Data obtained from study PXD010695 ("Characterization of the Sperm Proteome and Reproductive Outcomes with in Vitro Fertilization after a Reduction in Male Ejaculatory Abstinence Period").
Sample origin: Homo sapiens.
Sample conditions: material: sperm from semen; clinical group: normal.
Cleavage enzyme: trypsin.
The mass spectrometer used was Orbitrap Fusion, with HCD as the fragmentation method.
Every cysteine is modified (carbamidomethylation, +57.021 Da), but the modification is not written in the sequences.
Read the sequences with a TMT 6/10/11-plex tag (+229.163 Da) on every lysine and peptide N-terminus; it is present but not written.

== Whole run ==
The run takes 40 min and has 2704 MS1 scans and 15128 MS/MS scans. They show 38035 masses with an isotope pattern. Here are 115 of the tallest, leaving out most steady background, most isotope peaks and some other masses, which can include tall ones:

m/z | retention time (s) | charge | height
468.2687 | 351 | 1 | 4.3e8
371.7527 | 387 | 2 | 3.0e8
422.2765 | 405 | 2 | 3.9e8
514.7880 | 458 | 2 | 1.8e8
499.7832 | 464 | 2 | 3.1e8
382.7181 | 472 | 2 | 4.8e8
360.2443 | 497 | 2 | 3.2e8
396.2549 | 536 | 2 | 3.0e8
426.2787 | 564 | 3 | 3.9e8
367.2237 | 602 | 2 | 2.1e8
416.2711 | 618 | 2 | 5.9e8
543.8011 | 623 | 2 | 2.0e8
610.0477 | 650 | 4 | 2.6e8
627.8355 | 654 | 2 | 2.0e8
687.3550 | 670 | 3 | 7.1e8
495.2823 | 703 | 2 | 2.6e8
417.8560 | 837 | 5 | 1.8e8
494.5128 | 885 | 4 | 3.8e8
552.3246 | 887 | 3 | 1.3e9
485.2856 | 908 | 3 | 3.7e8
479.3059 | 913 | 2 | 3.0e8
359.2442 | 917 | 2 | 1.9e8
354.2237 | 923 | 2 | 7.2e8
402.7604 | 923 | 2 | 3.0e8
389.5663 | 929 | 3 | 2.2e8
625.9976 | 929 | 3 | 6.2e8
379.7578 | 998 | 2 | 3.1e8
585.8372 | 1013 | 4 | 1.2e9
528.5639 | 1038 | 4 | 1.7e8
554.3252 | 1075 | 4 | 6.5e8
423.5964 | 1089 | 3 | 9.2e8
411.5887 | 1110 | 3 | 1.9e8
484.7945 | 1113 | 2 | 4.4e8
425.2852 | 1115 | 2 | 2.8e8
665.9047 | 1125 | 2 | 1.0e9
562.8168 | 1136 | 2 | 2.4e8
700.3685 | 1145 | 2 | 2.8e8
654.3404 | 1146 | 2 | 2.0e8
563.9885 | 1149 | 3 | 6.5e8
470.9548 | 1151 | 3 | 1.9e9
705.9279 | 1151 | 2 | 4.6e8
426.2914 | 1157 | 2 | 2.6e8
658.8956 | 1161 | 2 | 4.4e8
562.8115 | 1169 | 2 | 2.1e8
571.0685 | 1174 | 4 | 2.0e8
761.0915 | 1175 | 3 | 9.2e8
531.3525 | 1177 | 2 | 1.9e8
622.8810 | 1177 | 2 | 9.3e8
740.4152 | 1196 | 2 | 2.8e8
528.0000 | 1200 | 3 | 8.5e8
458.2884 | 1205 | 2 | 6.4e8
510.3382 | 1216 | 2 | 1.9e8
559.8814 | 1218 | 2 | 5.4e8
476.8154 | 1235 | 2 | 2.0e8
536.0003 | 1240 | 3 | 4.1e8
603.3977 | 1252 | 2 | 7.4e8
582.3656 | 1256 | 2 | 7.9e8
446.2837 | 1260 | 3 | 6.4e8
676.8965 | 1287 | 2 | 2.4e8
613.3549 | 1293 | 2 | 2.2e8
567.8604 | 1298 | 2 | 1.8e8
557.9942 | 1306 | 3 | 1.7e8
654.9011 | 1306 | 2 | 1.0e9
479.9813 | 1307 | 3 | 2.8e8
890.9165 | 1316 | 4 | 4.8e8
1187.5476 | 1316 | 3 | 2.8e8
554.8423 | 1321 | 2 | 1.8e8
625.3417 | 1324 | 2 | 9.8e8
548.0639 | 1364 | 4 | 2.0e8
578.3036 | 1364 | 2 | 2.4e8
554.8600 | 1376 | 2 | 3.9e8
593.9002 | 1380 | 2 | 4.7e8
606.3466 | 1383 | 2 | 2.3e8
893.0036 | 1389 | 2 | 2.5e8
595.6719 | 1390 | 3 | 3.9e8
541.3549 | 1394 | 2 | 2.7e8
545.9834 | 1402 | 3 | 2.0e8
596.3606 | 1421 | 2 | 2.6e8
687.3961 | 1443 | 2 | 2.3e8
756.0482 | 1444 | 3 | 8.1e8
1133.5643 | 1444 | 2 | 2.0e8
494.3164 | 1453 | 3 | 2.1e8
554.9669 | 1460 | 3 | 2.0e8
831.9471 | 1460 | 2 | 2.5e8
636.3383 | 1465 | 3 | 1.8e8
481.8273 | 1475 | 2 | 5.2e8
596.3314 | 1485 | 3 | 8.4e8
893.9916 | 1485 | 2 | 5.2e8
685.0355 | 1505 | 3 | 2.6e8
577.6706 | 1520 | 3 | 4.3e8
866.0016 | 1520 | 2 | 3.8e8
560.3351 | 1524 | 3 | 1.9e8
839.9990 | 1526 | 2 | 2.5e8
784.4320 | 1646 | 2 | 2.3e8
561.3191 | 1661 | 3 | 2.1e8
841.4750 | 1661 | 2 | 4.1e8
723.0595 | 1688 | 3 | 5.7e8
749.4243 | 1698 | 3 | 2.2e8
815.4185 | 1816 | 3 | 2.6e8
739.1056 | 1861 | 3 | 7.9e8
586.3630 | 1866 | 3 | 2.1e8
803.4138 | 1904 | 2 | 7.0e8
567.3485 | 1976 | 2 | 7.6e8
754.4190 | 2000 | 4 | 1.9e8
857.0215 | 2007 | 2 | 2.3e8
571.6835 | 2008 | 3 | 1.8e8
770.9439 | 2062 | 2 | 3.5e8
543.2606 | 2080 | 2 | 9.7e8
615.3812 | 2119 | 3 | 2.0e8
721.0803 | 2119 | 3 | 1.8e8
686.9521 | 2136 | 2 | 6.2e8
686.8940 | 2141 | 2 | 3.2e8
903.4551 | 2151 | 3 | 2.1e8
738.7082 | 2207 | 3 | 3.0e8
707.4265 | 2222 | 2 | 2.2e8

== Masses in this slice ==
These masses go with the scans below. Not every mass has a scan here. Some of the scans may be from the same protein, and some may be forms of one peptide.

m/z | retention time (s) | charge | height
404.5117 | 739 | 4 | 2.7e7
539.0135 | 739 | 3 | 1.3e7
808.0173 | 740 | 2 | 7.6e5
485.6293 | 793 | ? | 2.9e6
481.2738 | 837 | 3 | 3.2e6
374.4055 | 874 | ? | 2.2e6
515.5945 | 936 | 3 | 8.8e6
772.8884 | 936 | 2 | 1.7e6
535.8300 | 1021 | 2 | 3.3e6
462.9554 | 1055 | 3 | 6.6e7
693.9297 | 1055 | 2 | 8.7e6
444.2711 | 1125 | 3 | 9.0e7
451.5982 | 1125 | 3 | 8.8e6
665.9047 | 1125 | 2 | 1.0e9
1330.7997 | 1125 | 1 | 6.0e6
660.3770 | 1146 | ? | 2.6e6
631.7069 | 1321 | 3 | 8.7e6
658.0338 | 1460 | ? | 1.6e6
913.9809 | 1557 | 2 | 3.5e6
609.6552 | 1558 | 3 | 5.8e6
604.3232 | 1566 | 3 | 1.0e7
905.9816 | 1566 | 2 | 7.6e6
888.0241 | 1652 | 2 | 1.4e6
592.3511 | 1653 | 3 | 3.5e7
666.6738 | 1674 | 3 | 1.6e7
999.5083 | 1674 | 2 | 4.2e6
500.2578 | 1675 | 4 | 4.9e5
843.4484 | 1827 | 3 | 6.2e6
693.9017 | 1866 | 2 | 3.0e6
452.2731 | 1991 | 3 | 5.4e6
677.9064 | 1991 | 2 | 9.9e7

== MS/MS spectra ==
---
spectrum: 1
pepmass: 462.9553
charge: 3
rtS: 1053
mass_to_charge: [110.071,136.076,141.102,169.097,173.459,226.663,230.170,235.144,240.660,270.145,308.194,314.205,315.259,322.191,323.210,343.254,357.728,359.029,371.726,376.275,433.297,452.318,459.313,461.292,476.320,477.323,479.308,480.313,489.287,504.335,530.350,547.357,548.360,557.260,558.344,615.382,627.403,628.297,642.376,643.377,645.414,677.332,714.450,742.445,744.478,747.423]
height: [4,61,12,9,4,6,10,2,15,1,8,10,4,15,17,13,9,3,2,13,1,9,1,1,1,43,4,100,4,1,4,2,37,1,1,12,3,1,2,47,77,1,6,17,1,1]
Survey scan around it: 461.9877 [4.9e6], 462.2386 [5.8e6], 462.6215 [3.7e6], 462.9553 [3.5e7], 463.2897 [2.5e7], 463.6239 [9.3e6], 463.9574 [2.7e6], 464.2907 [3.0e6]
Assignments: 480.313 is b2; 645.414 is y4; 136.076 is imm. Y; 643.377 is b3; 477.323 is y2; 548.360 is y3; 742.445 is b4; 323.210 is y4++; 322.191 is b3++; 240.660 is b2++; 376.275 is y1; 343.254 is b1; 141.102 is int. PA-CO; 615.382 is a3; 230.170 is cleaved tag; 314.205 is y4-H2O++; 169.097 is int. PA; 452.318 is a2; 714.450 is a4; 530.350 is y3-H2O; 110.071 is imm. H; 315.259 is a1; 627.403 is y4-H2O; 371.726 is b4++; 459.313 is y2-H2O; 270.145 is int. PAT; 744.478 is y5
Proposed peptide: LHYVPATK
Conf.: high

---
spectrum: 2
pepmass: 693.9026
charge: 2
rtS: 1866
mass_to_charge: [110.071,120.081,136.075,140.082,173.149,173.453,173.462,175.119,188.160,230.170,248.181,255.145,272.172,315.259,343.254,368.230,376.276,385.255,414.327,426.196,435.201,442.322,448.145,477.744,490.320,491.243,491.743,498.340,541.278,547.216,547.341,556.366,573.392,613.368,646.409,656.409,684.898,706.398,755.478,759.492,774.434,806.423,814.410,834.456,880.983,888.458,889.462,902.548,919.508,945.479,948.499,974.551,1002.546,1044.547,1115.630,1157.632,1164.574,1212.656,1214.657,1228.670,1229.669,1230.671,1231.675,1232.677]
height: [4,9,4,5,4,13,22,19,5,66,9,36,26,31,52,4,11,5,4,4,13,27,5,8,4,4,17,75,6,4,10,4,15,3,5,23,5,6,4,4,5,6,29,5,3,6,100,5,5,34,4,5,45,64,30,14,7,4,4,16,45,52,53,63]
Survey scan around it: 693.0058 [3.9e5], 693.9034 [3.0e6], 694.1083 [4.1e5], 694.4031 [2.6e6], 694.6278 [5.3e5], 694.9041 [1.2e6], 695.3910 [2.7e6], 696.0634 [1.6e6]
Assignments: 889.462 is b6; 498.340 is y4; 230.170 is cleaved tag; 1044.547 is y9; 343.254 is b1; 1002.546 is b7; 255.145 is y2-NH3; 945.479 is y8; 315.259 is a1; 1115.630 is b8; 814.410 is y6-NH3; 442.322 is b2; 272.172 is y2; 175.119 is y1; 888.458 is y7; 385.255 is y3; 684.898 is parent-H2O++; 448.145 is int. GGW(+31.99)D; 774.434 is b5; 974.551 is a7; 414.327 is a2; 556.366 is b4; 368.230 is y3-NH3; 613.368 is y5
Proposed peptide: IVGGW(+31.99)DLLPR
Conf.: fairly high

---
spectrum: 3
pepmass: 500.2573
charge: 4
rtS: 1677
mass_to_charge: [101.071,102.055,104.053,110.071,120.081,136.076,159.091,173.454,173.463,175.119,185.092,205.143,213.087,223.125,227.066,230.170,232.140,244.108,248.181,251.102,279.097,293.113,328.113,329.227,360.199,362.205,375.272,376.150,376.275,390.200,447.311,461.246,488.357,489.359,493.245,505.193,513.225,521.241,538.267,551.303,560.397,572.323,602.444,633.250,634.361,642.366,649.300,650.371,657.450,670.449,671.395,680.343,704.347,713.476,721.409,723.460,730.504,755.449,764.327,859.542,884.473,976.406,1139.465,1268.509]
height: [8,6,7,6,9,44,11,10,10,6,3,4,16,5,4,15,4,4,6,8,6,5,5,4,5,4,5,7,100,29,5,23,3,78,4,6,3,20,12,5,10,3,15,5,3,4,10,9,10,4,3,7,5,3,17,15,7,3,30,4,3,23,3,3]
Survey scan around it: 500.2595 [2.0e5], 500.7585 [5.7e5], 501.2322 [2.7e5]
Assignments: 376.275 is y1; 489.359 is y2; 136.076 is imm. Y; 764.327 is b4; 390.200 is b1; 976.406 is b6; 521.241 is b2; 213.087 is int. DP; 230.170 is cleaved tag; 602.444 is y3; 649.300 is b3; 251.102 is int. DY-CO; 101.071 is imm. Q; 104.053 is imm. M; 376.150 is int. PDY; 730.504 is y4; 279.097 is int. DY; 505.193 is int. PDYE; 102.055 is imm. E; 633.250 is int. PDYEQ; 328.113 is int. DPD; 293.113 is int. YE; 362.205 is a1; 493.245 is a2; 859.542 is y5; 713.476 is y4-NH3; 1268.509 is b8; 1139.465 is b7; 185.092 is int. DP-CO
Proposed peptide: CMQDPDYEQLLK
Conf.: high

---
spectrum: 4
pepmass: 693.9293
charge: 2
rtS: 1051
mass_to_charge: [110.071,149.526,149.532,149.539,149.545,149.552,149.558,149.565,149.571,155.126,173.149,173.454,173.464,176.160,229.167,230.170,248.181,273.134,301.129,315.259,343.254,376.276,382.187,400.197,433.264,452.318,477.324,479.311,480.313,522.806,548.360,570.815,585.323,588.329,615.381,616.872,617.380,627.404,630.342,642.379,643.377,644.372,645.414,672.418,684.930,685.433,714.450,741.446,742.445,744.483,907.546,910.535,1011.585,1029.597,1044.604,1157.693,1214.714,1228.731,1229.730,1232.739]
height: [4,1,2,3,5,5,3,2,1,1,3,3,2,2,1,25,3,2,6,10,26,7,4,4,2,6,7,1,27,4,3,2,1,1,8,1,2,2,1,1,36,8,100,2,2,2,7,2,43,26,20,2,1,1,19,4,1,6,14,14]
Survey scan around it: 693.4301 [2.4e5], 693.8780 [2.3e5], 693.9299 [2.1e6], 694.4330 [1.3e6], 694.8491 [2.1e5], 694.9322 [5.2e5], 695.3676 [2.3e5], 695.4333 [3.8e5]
Same neutral mass as scan 1, in a different charge state and at about the same time. Shared peaks include that scan's b2, b3, b4, y1, y2, y3, y4 and y5.
Assignments: 645.414 is y4; 742.445 is b4; 643.377 is b3; 480.313 is b2; 744.483 is y5; 343.254 is b1; 230.170 is cleaved tag; 907.546 is y6; 1044.604 is y7; 315.259 is a1; 615.381 is a3; 376.276 is y1; 714.450 is a4; 477.324 is y2; 452.318 is a2; 301.129 is int. HY; 522.806 is y7++; 400.197 is int. HYV; 110.071 is imm. H; 548.360 is y3; 910.535 is b6; 685.433 is parent-H2O++ M+1; 684.930 is parent-H2O++; 627.404 is y4-H2O; 273.134 is int. HY-CO; 1011.585 is b7
Proposed peptide: LHYVPATK
Conf.: high

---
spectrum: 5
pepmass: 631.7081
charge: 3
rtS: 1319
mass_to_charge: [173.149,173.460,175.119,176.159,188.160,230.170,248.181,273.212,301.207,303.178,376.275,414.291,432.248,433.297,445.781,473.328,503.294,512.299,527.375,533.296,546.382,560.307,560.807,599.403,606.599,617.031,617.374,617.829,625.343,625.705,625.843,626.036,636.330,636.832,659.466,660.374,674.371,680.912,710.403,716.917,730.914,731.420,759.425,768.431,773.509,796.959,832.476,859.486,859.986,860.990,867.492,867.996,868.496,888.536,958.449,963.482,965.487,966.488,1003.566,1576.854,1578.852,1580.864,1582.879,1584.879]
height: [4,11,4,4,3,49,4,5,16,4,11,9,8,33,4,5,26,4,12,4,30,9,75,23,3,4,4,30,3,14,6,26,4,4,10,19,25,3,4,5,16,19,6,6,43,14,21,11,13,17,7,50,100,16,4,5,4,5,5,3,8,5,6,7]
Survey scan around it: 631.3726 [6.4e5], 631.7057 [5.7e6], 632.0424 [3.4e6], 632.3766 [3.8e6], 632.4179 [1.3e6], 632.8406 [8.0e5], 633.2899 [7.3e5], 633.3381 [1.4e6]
Assignments: 560.807 is b6++; 230.170 is cleaved tag; 773.509 is y5; 433.297 is y2; 617.829 is b7++; 546.382 is y3; 626.036 is parent-NH3+++; 503.294 is b5++; 674.371 is b8++; 731.420 is b9++ M+1; 730.914 is b9++; 301.207 is b1; 888.536 is y6; 625.705 is parent-H2O+++; 796.959 is y10++; 376.275 is y1; 659.466 is y4; 432.248 is b2; 759.425 is b10++; 273.212 is a1; 1003.566 is y7; 445.781 is b4++; 533.296 is b3; 680.912 is y8++
Proposed peptide: AMTKDN(+0.98)NLLGK
Conf.: high

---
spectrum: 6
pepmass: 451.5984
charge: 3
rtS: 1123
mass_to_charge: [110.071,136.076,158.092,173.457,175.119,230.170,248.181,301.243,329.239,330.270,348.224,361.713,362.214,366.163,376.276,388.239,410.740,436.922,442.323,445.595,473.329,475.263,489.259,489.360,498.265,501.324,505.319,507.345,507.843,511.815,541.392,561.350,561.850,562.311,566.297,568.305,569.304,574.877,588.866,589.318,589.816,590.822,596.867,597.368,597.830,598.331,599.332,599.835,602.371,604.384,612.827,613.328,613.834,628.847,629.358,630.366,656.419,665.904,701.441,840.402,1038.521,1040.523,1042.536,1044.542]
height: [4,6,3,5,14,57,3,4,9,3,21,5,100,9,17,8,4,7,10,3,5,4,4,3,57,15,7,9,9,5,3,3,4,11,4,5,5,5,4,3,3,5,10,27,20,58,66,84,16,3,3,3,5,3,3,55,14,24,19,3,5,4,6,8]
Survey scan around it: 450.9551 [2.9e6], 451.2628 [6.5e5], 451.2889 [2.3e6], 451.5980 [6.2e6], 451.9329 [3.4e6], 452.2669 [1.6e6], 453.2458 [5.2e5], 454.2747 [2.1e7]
Assignments: none made
Proposed peptide: no confident match

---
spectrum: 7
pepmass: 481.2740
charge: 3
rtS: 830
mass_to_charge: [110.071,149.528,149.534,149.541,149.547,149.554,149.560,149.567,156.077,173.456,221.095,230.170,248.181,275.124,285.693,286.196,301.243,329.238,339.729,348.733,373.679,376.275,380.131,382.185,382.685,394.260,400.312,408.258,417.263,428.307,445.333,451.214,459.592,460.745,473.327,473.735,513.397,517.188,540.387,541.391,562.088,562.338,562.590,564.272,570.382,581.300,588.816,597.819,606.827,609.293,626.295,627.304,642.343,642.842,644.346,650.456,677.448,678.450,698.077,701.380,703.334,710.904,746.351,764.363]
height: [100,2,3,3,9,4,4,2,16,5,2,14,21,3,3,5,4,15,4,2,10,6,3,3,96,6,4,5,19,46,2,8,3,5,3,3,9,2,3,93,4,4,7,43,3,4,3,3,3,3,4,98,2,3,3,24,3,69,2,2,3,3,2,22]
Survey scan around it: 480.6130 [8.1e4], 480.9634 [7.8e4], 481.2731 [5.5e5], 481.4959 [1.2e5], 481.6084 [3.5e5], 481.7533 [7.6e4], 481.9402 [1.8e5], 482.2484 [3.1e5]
Assignments: none made
Proposed peptide: unknown

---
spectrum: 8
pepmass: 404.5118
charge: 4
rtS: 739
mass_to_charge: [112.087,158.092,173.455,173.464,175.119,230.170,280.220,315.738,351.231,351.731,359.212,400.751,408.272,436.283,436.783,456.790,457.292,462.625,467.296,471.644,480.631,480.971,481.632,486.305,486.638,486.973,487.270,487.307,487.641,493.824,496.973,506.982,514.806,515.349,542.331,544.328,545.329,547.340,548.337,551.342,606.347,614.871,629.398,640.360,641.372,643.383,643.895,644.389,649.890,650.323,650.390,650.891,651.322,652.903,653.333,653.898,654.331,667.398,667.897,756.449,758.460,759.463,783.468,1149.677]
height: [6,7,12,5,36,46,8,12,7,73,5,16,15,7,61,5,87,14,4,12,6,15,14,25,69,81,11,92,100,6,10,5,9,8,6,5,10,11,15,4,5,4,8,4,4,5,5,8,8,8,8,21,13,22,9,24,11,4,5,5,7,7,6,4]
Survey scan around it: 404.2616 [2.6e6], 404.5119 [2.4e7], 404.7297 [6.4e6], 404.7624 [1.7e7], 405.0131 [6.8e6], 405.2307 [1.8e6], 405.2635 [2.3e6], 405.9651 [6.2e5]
Assignments: 457.292 is y6++; 351.731 is b2++; 436.783 is b4++; 230.170 is cleaved tag; 175.119 is y1; 400.751 is y5++; 480.971 is b7+++; 408.272 is b3++; 514.806 is y7++; 515.349 is y2-NH3; 629.398 is y3-NH3; 158.092 is y1-NH3; 542.331 is b6++; 112.087 is imm. R-NH3; 783.468 is y5-NH3
Proposed peptide: KDIGPNKR
Conf.: high

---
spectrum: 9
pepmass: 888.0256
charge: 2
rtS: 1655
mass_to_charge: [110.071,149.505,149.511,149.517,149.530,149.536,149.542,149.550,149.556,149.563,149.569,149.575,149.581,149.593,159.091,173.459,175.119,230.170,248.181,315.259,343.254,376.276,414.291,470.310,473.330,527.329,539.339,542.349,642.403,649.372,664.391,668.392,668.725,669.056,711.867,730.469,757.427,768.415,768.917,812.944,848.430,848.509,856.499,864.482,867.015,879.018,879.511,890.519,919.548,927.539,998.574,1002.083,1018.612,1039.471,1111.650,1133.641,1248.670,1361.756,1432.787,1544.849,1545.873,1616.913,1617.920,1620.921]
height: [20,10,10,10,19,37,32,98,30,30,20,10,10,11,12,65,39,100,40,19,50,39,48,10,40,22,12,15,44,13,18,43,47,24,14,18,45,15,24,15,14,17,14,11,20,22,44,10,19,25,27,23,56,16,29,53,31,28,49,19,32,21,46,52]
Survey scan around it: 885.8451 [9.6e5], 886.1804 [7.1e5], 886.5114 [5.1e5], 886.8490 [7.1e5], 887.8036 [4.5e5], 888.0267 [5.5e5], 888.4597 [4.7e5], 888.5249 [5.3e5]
Assignments: 230.170 is cleaved tag; 1018.612 is y10; 1133.641 is y11; 343.254 is b1; 1432.787 is y14; 414.291 is b2; 757.427 is b5; 642.403 is b4; 879.511 is parent-NH3++; 175.119 is y1; 1248.670 is y12; 1111.650 is b9; 1361.756 is y13; 998.574 is b8; 927.539 is b7; 527.329 is y5; 879.018 is parent-H2O++; 110.071 is imm. H; 919.548 is y9; 315.259 is a1; 664.391 is y6; 848.509 is y8; 856.499 is b6; 470.310 is y4
Proposed peptide: LALDDVAALHGPVVR
Conf.: high

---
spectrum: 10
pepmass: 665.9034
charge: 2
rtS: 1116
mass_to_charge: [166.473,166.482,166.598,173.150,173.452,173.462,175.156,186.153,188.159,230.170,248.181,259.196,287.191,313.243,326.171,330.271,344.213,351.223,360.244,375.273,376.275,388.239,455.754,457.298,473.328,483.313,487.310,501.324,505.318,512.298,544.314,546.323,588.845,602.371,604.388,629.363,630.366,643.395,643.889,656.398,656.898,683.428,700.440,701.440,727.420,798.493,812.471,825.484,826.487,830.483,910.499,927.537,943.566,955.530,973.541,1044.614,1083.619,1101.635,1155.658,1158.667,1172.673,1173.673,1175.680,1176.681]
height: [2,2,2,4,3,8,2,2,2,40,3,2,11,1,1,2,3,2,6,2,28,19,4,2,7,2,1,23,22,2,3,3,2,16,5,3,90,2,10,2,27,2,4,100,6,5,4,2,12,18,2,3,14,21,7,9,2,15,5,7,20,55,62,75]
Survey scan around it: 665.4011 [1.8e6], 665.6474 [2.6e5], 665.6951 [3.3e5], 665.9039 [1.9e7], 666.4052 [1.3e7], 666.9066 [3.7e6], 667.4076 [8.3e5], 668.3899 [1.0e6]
Assignments: 701.440 is y4; 630.366 is b4; 230.170 is cleaved tag; 376.275 is y1; 656.898 is parent-H2O++; 501.324 is b3; 505.318 is y2; 955.530 is b7; 388.239 is b2; 830.483 is y5; 602.371 is a4; 943.566 is y6; 826.487 is b6; 287.191 is b1; 1044.614 is y7; 473.328 is a3; 727.420 is b5; 360.244 is a2; 798.493 is a6; 604.388 is y3; 812.471 is y5-H2O; 927.537 is a7; 259.196 is a1; 351.223 is y4++; 483.313 is b3-H2O; 683.428 is y4-H2O; 326.171 is int. EPV; 487.310 is y2-H2O
Proposed peptide: GTLEPVEK
Conf.: high

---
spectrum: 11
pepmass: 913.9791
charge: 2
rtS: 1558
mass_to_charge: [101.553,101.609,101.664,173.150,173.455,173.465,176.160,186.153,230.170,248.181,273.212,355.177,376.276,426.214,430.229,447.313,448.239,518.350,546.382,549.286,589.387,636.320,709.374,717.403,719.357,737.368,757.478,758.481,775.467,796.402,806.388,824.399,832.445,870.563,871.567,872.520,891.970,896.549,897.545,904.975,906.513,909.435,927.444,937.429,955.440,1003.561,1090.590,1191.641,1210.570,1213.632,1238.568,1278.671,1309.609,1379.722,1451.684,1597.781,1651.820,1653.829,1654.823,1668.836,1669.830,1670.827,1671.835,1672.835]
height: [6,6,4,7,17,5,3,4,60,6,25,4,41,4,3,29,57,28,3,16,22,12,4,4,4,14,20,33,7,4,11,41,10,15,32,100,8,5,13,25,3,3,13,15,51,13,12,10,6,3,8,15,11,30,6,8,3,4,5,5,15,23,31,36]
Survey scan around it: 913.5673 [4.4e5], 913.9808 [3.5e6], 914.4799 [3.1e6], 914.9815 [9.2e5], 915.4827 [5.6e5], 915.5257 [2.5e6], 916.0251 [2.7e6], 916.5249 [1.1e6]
Assignments: 872.520 is y6; 230.170 is cleaved tag; 448.239 is b1; 955.440 is b6; 376.276 is y1; 824.399 is b5; 1379.722 is y11; 447.313 is y2; 518.350 is y3; 904.975 is parent-H2O++; 589.387 is y4; 549.286 is b2; 937.429 is b6-H2O; 1278.671 is y10; 737.368 is b4; 927.444 is a6; 1003.561 is y7; 1090.590 is y8; 636.320 is b3; 806.388 is b5-H2O; 1309.609 is b9; 1191.641 is y9; 1238.568 is b8; 775.467 is y5; 1451.684 is b11; 1210.570 is a8; 355.177 is int. PWA; 709.374 is a4; 796.402 is a5; 719.357 is b4-H2O; 426.214 is int. PWAA
Proposed peptide: W(+31.99)TSTSMPWAAAK
Conf.: fairly high

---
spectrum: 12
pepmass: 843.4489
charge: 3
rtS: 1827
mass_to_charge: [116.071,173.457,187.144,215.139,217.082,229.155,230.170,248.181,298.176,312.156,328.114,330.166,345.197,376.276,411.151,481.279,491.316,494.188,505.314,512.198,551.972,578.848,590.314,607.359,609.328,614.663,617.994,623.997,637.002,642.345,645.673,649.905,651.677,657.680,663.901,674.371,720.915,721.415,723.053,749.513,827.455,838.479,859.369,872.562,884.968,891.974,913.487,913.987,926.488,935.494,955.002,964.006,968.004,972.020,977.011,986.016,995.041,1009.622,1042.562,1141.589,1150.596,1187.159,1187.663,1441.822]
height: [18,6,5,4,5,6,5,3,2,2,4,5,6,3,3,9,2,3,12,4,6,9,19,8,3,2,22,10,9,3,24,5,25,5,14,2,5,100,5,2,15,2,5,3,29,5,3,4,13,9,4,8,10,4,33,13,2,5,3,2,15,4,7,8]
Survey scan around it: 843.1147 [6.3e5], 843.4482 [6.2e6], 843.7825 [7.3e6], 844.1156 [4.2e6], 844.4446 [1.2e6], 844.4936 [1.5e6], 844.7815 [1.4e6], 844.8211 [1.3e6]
Assignments: 721.415 is b9++; 977.011 is b14-H2O++; 884.968 is b12++; 116.071 is y1; 1150.596 is b17++; 827.455 is b11++; 663.901 is b8++; 986.016 is b14++; 926.488 is b13-H2O++; 505.314 is b5++; 935.494 is b13++; 578.848 is b6++; 1441.822 is b9; 607.359 is b7++; 345.197 is b1; 229.155 is y2; 1009.622 is b5; 217.082 is int. DT; 330.166 is int. ITD; 230.170 is cleaved tag; 187.144 is int. TI-CO; 328.114 is int. DPD; 215.139 is int. TI; 872.562 is b4; 1042.562 is b15++; 312.156 is int. ITD-H2O; 1141.589 is b17-H2O++
Proposed peptide: DGKLHFGIDPDDTTITDLP
Conf.: high

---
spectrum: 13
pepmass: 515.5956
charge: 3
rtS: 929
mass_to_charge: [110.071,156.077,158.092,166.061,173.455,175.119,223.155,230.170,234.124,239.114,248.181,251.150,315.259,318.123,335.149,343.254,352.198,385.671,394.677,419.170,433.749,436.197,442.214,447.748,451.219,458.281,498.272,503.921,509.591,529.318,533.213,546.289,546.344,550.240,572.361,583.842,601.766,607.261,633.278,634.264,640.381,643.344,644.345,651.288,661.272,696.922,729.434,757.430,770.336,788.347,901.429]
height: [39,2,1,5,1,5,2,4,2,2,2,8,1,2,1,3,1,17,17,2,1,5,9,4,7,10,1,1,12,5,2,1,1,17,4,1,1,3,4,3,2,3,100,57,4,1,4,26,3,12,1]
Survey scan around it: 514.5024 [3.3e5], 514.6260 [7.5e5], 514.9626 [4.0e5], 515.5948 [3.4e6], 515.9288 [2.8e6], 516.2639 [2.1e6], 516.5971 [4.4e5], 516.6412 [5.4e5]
Assignments: 644.345 is b4; 651.288 is y5; 110.071 is imm. H; 757.430 is b5; 385.671 is y6-H2O++; 394.677 is y6++; 550.240 is y4; 509.591 is parent-H2O+++; 788.347 is y6; 458.281 is b2; 442.214 is y7-H2O++; 251.150 is int. IH; 451.219 is y7++; 529.318 is b3; 175.119 is y1; 436.197 is y3; 633.278 is y5-H2O; 447.748 is b6++; 729.434 is a5; 230.170 is cleaved tag; 343.254 is b1; 634.264 is y5-NH3; 770.336 is y6-H2O; 318.123 is y2-NH3; 533.213 is y4-NH3; 223.155 is int. IH-CO; 239.114 is int. HT; 419.170 is y3-NH3; 158.092 is y1-NH3; 498.272 is b7++; 901.429 is y7; 335.149 is y2; 315.259 is a1; 601.766 is y10++; 352.198 is int. IHT; 546.289 is b8-H2O++
Proposed peptide: LDADIHTNTCR
Conf.: high

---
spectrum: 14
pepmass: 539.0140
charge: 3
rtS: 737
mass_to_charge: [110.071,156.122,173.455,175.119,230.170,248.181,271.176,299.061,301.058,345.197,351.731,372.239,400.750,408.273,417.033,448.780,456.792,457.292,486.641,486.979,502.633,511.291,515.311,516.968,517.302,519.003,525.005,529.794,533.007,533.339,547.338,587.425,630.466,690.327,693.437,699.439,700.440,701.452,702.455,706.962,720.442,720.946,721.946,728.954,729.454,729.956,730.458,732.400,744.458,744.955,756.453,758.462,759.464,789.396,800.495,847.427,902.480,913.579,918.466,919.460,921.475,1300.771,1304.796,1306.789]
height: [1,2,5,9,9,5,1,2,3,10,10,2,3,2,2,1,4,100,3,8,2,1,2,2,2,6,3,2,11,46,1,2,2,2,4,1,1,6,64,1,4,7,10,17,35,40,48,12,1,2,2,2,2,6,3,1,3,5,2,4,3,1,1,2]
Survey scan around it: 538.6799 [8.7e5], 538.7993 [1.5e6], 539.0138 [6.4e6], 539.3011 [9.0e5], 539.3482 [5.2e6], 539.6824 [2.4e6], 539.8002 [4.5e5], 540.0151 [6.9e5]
Same neutral mass as scan 8, in a different charge state and at about the same time. The peaks in common include that scan's b2++, b3++, y1, y5++ and y6++.
Assignments: 457.292 is y6++; 702.455 is b2; 533.339 is parent-NH3+++; 533.007 is parent-H2O+++; 351.731 is b2++; 230.170 is cleaved tag; 175.119 is y1; 913.579 is y6; 800.495 is y5; 400.750 is y5++; 587.425 is b1; 408.273 is b3++; 372.239 is y4++; 448.780 is y6-NH3++
Proposed peptide: KDIGPNKR
Conf.: high
Likely co-fragmented peptide: DGSSGGVIR [z=2] - 690.327 is b6; 732.400 is y8; 789.396 is b7; 902.480 is b8

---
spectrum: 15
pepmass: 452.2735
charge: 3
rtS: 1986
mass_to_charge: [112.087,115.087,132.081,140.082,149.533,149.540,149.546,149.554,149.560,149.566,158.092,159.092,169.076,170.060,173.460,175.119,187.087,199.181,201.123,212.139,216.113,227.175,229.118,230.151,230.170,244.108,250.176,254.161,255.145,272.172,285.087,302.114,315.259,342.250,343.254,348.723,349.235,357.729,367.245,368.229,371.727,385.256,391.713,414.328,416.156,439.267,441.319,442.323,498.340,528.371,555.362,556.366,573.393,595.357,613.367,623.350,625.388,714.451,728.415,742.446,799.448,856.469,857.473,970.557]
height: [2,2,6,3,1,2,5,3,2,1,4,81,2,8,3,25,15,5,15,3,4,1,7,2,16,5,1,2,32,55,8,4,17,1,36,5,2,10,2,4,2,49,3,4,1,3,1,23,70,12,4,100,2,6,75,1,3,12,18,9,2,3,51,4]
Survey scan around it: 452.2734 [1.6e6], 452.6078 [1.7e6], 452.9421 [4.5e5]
Compared with scan 2, the neutral mass is about 31.99 Da lighter. Shared peaks include that scan's b1, b2, b4, y1, y2, y3, y4 and y5. Moved by the same mass: that scan's b5 to 742.446, b6 to 857.473, b7 to 970.557, y7 to 856.469.
Assignments: 556.366 is b4; 159.092 is imm. W; 613.367 is y5; 498.340 is y4; 272.172 is y2; 857.473 is b6; 385.256 is y3; 343.254 is b1; 255.145 is y2-NH3; 175.119 is y1; 442.323 is b2; 315.259 is a1; 230.170 is cleaved tag; 201.123 is int. DL-CO; 714.451 is a5; 528.371 is a4; 742.446 is b5; 229.118 is int. DL; 595.357 is y5-H2O; 244.108 is int. GW; 199.181 is int. LL-CO; 216.113 is int. GW-CO; 414.328 is a2; 970.557 is b7; 302.114 is int. WD; 158.092 is y1-NH3; 368.229 is y3-NH3; 856.469 is y7; 391.713 is y6-NH3++; 799.448 is y6; 254.161 is y2-H2O; 367.245 is y3-H2O; 112.087 is imm. R-NH3; 227.175 is int. LL; 416.156 is int. GGWD
Proposed peptide: IVGGWDLLPR
Conf.: high

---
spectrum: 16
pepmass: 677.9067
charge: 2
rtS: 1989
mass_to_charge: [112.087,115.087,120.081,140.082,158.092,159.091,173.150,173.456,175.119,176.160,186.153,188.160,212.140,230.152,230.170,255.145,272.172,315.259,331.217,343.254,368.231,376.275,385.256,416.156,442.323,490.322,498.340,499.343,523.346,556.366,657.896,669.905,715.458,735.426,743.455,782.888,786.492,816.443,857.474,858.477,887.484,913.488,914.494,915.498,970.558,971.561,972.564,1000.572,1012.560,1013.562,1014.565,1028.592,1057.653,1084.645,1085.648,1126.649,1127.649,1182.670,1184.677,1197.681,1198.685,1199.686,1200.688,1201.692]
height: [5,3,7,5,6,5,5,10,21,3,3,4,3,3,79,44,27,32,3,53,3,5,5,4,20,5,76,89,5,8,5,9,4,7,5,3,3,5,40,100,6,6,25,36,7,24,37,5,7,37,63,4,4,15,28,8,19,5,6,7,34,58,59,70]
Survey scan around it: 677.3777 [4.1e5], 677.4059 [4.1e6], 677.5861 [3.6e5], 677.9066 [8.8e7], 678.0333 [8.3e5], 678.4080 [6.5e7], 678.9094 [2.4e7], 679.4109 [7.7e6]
The same neutral mass as scan 15, at another charge and at about the same time. Shared peaks include scan 15's b2, b4, b6, b7, y1, y2, y3 and y4.
Assignments: 499.343 is b3; 230.170 is cleaved tag; 498.340 is y4; 343.254 is b1; 255.145 is y2-NH3; 857.474 is b6; 315.259 is a1; 272.172 is y2; 175.119 is y1; 442.323 is b2; 556.366 is b4; 970.558 is b7; 1012.560 is y9; 158.092 is y1-NH3; 913.488 is y8; 385.256 is y3; 112.087 is imm. R-NH3; 159.091 is imm. W; 416.156 is int. GGWD; 368.231 is y3-NH3
Proposed peptide: IVGGWDLLPR
Conf.: high

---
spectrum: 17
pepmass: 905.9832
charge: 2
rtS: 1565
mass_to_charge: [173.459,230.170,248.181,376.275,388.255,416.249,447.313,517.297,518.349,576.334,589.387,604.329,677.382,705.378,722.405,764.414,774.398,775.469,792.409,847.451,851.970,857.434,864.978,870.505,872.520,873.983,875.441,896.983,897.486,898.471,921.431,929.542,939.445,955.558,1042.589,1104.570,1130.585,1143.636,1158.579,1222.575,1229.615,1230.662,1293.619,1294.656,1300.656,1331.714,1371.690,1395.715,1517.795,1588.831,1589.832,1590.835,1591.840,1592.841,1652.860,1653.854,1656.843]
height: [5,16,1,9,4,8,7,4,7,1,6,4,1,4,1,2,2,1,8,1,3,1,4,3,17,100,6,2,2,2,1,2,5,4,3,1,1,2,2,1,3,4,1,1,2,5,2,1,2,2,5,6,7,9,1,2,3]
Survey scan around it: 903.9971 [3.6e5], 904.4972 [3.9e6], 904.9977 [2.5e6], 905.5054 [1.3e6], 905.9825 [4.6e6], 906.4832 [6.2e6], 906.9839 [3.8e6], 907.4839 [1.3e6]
Compared with scan 11, this peptide measures about 15.99 Da lighter. Recurring here: that scan's y1, y2, y3, y4, y5 and y6. Shifted by that mass: scan 11's b6 to 939.445, b8 to 1222.575, b9 to 1293.619.
Assignments: 873.983 is parent-CH4SO++; 872.520 is y6; 230.170 is cleaved tag; 376.275 is y1; 416.249 is b1; 792.409 is b5; 518.349 is y3; 447.313 is y2; 875.441 is b6-CH4SO; 589.387 is y4; 939.445 is b6; 1331.714 is y11-CH4SO; 517.297 is b2; 705.378 is b4; 388.255 is a1; 1230.662 is y10-CH4SO; 604.329 is b3; 955.558 is y7-CH4SO; 1042.589 is y8-CH4SO; 1229.615 is b9-CH4SO; 764.414 is a5; 1300.656 is b10-CH4SO; 1158.579 is b8-CH4SO; 897.486 is parent-H2O++ M+1; 1143.636 is y9-CH4SO; 1371.690 is b11-CH4SO; 896.983 is parent-H2O++; 774.398 is b5-H2O; 775.469 is y5; 677.382 is a4; 1294.656 is y10; 1395.715 is y11; 1293.619 is b9; 576.334 is a3; 921.431 is b6-H2O; 1222.575 is b8
Proposed peptide: WTSTSM(+15.99)PWAAAK
Conf.: high

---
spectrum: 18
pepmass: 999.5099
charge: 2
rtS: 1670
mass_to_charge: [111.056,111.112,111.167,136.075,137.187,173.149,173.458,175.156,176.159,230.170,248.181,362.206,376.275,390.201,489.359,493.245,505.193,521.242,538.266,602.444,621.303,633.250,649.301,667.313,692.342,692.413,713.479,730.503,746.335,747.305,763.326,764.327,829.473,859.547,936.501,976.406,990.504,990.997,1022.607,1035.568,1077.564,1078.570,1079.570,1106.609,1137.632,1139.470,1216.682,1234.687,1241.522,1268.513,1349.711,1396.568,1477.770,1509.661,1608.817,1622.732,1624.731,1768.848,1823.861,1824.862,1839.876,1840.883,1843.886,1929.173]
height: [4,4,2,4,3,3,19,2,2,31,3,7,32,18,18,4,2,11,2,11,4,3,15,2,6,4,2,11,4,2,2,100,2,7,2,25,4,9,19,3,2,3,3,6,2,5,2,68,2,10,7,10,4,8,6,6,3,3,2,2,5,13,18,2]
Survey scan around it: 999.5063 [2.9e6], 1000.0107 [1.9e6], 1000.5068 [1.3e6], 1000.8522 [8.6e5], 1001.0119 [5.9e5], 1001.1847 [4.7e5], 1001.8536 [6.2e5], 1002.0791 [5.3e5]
The same neutral mass as scan 3, in a different charge state and at about the same time. Shared peaks include that scan's b6, b7, b8, y1, y2, y3, y4 and y5.
Assignments: 764.327 is b4; 1234.687 is y8; 376.275 is y1; 230.170 is cleaved tag; 976.406 is b6; 1022.607 is y6; 390.201 is b1; 489.359 is y2; 649.301 is b3; 602.444 is y3; 521.242 is b2; 730.503 is y4; 1396.568 is b9; 1268.513 is b8; 990.997 is parent-NH3++; 1509.661 is b10; 1349.711 is y9; 859.547 is y5; 362.206 is a1; 1622.732 is b11; 1608.817 is y11; 1139.470 is b7; 136.075 is imm. Y; 493.245 is a2; 990.504 is parent-H2O++; 746.335 is int. PDYEQL; 1477.770 is y10; 621.303 is a3; 633.250 is int. PDYEQ; 1216.682 is y8-H2O; 1137.632 is y7; 747.305 is b4-NH3; 713.479 is y4-NH3; 505.193 is int. PDYE
Proposed peptide: CMQDPDYEQLLK
Conf.: high

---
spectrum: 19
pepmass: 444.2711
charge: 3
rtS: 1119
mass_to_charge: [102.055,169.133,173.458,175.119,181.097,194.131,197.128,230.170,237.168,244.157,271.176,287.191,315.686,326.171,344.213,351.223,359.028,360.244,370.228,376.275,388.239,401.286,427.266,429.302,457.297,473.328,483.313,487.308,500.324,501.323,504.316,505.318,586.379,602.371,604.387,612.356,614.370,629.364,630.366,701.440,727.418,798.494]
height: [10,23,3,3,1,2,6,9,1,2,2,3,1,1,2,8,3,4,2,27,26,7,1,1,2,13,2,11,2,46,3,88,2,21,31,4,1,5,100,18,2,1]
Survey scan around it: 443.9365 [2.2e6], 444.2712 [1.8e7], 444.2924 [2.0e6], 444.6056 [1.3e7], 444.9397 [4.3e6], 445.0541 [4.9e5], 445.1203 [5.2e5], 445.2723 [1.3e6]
The same neutral mass as scan 10, at another charge and at about the same time. Recurring here: scan 10's b3, b4, b5, y1, y2, y3, y4 and y4++.
Assignments: 630.366 is b4; 505.318 is y2; 501.323 is b3; 604.387 is y3; 376.275 is y1; 388.239 is b2; 169.133 is int. PV-CO; 602.371 is a4; 701.440 is y4; 473.328 is a3; 487.308 is y2-H2O; 102.055 is imm. E; 230.170 is cleaved tag; 351.223 is y4++; 197.128 is int. PV; 360.244 is a2; 612.356 is b4-H2O; 287.191 is b1; 244.157 is y2-H2O++; 370.228 is b2-H2O; 483.313 is b3-H2O; 586.379 is y3-H2O; 727.418 is b5; 326.171 is int. EPV
Proposed peptide: GTLEPVEK
Conf.: high

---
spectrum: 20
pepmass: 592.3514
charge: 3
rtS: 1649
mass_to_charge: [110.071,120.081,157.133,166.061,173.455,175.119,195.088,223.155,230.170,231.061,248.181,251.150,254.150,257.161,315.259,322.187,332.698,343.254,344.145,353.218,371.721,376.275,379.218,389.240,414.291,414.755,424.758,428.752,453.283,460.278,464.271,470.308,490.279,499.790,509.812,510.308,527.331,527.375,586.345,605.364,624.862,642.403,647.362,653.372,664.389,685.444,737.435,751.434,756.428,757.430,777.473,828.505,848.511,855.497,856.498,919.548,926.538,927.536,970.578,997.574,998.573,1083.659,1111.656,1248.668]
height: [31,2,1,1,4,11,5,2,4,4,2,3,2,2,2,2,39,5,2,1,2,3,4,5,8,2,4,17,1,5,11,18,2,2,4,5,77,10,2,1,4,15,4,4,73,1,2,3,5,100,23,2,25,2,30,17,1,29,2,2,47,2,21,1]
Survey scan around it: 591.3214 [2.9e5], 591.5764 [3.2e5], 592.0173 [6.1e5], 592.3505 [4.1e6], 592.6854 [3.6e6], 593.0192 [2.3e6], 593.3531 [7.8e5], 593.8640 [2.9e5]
The same neutral mass as scan 9, in a different charge state and at about the same time. Shared peaks include scan 9's b9, y1, y4, y5, y6, y8, y9 and y12.
Assignments: 757.430 is b5; 527.331 is y5; 664.389 is y6; 998.573 is b8; 332.698 is y6++; 110.071 is imm. H; 856.498 is b6; 927.536 is b7; 848.511 is y8; 777.473 is y7; 1111.656 is b9; 470.308 is y4; 919.548 is y9; 642.403 is b4; 175.119 is y1; 527.375 is b3; 414.291 is b2; 389.240 is y7++; 460.278 is y9++; 343.254 is b1; 510.308 is y5-NH3; 195.088 is int. HG; 230.170 is cleaved tag; 424.758 is y8++; 653.372 is b11++; 647.362 is y6-NH3; 624.862 is b10++; 509.812 is y10++; 231.061 is int. DD; 751.434 is b13++; 251.150 is int. LH; 254.150 is int. GPV; 970.578 is a8; 257.161 is y2-NH3; 1083.659 is a9; 828.505 is a6; 586.345 is parent-H2O+++; 315.259 is a1; 344.145 is int. LDD; 322.187 is int. ALH; 223.155 is int. LH-CO; 353.218 is int. GPVV; 1248.668 is y12; 453.283 is y4-NH3
Proposed peptide: LALDDVAALHGPVVR
Conf.: high

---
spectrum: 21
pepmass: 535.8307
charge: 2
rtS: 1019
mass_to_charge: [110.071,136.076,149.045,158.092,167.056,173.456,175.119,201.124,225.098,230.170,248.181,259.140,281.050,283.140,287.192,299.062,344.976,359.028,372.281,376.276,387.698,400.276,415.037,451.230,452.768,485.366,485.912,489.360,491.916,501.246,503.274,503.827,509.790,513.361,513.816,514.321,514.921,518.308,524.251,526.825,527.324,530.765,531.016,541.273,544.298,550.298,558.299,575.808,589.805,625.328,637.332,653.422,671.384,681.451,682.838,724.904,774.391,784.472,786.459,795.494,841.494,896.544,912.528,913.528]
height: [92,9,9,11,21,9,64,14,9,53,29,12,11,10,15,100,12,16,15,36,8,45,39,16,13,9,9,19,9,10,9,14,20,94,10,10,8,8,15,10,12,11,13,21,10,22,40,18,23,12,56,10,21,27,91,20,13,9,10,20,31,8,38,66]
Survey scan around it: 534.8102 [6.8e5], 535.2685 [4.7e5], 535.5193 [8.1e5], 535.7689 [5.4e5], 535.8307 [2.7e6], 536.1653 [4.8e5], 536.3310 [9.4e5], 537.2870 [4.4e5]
Assignments: 513.361 is b3; 175.119 is y1; 230.170 is cleaved tag; 400.276 is b2; 558.299 is y5; 681.451 is b5; 541.273 is y5-NH3; 671.384 is y6; 795.494 is b6; 287.192 is b1; 372.281 is a2; 259.140 is y2-NH3; 527.324 is parent-H2O++ M+1; 158.092 is y1-NH3; 526.825 is parent-H2O++; 283.140 is int. PAN; 485.366 is a3; 784.472 is y7; 896.544 is b7
Proposed peptide: GIIPANTR
Conf.: high

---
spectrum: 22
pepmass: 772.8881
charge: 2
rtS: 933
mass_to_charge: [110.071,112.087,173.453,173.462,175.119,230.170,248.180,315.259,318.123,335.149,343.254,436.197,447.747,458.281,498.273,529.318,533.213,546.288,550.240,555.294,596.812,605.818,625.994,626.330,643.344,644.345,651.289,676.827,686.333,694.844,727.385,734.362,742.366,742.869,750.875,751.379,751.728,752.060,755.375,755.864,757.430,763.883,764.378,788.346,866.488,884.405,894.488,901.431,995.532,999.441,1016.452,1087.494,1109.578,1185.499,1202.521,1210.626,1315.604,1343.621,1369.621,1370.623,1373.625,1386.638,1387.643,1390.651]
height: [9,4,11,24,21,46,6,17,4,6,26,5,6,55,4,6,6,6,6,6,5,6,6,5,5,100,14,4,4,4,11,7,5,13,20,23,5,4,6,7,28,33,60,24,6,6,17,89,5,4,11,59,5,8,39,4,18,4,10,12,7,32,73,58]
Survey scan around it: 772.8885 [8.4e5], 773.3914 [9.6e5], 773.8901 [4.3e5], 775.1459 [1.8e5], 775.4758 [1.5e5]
The same neutral mass as scan 13, in a different charge state and at about the same time. Recurring here: that scan's b7++, y1, y2, y3, y4, y5, y6 and y7.
Assignments: 644.345 is b4; 901.431 is y7; 764.378 is parent-NH3++; 1087.494 is y9; 458.281 is b2; 230.170 is cleaved tag; 1202.521 is y10; 763.883 is parent-H2O++; 757.430 is b5; 343.254 is b1; 788.346 is y6; 175.119 is y1; 315.259 is a1; 894.488 is b6; 651.289 is y5; 1016.452 is y8; 110.071 is imm. H; 1185.499 is y10-NH3; 555.294 is b8++; 335.149 is y2; 866.488 is a6; 550.240 is y4; 529.318 is b3; 546.288 is b8-H2O++; 884.405 is y7-NH3; 447.747 is b6++; 605.818 is b9++; 533.213 is y4-NH3; 995.532 is b7; 436.197 is y3; 1109.578 is b8; 626.330 is b4-H2O; 596.812 is b9-H2O++; 112.087 is imm. R-NH3; 318.123 is y2-NH3; 498.273 is b7++; 1210.626 is b9; 676.827 is b10-H2O++
Proposed peptide: LDADIHTNTCR
Conf.: high

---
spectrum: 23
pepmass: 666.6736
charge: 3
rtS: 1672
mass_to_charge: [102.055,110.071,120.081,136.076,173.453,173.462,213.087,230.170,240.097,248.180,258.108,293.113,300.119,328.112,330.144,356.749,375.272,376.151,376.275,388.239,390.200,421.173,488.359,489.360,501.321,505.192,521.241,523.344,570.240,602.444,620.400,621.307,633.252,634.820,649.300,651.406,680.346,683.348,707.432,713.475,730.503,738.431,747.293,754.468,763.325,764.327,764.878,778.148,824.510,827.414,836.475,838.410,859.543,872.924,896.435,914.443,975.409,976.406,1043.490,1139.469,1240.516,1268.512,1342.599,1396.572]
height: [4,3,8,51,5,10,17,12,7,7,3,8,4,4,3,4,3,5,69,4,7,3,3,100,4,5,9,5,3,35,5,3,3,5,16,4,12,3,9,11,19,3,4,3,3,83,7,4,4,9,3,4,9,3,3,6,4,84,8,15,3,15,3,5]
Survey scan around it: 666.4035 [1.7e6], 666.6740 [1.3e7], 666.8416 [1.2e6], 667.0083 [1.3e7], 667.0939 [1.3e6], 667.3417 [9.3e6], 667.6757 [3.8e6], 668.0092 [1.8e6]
Same neutral mass as scan 3, at another charge and at about the same time. The peaks in common include scan 3's b6, b7, b8, y1, y2, y3, y4 and y5.
Assignments: 489.360 is y2; 976.406 is b6; 764.327 is b4; 376.275 is y1; 136.076 is imm. Y; 602.444 is y3; 730.503 is y4; 213.087 is int. DP; 649.300 is b3; 1268.512 is b8; 1139.469 is b7; 230.170 is cleaved tag; 713.475 is y4-NH3; 521.241 is b2; 859.543 is y5; 293.113 is int. YE; 390.200 is b1; 240.097 is int. EQ-H2O; 1396.572 is b9; 505.192 is int. PDYE; 376.151 is int. PDY; 102.055 is imm. E; 328.112 is int. DPD; 621.307 is a3; 633.252 is int. PDYEQ; 258.108 is int. EQ; 1240.516 is a8; 421.173 is int. YEQ
Proposed peptide: CMQDPDYEQLLK
Conf.: high

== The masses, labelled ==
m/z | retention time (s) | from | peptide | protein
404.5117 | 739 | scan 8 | KDIGPNKR | HSPA2
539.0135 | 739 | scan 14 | KDIGPNKR | HSPA2
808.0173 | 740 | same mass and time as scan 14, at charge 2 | KDIGPNKR | HSPA2
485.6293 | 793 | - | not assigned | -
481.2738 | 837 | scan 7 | not assigned | -
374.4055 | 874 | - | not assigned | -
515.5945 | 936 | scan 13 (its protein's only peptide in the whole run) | LDADIHTNTCR | EEFSEC (rests on one peptide)
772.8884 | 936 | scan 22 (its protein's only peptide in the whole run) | LDADIHTNTCR | EEFSEC (rests on one peptide)
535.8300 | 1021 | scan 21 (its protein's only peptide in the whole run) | GIIPANTR | BBS2 (rests on one peptide)
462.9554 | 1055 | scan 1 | LHYVPATK | IL4I1
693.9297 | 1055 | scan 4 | LHYVPATK | IL4I1
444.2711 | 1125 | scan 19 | GTLEPVEK | HSPA2 (or a close relative)
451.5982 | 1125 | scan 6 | not assigned | -
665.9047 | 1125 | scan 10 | GTLEPVEK | HSPA2 (or a close relative)
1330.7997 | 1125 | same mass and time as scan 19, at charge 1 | GTLEPVEK | HSPA2 (or a close relative)
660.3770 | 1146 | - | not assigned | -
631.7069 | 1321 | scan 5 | AMTKDN(+0.98)NLLGK | HSPA2 (or a close relative)
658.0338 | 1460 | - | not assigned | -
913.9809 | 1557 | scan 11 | W(+31.99)TSTSMPWAAAK | ASRGL1
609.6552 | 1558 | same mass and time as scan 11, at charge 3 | W(+31.99)TSTSMPWAAAK | ASRGL1
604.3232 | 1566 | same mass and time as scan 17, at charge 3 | WTSTSM(+15.99)PWAAAK | ASRGL1
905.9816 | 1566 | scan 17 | WTSTSM(+15.99)PWAAAK | ASRGL1
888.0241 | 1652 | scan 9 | LALDDVAALHGPVVR | IL4I1
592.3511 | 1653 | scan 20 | LALDDVAALHGPVVR | IL4I1
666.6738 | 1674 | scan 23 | CMQDPDYEQLLK | IL4I1
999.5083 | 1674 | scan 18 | CMQDPDYEQLLK | IL4I1
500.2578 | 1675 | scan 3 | CMQDPDYEQLLK | IL4I1
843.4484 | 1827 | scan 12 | DGKLHFGIDPDDTTITDLP | ASRGL1
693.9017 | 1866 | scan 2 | IVGGW(+31.99)DLLPR | IL4I1
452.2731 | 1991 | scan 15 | IVGGWDLLPR | IL4I1
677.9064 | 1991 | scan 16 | IVGGWDLLPR | IL4I1

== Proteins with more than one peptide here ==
- Scans 1, 2, 3, 4, 9, 15, 16, 18, 20 and 23: 4 peptides of L-amino-acid oxidase (IL4I1, Q96RQ9). These scans cover residues 36-47, 262-271, 347-354 and 418-432 of its 567 residues.
- Scans 5, 8, 10, 14 and 19: 3 peptides of Heat shock-related 70 kDa protein 2 (HSPA2, P54652). These scans cover residues 254-261, 315-322 and 451-461 of its 639 residues. 2 of the peptides could also come from a close relative.
- Scans 11, 12 and 17: 2 peptides of Isoaspartyl peptidase/L-asparaginase (ASRGL1, Q7L266). These scans cover residues 278-308 of its 308 residues.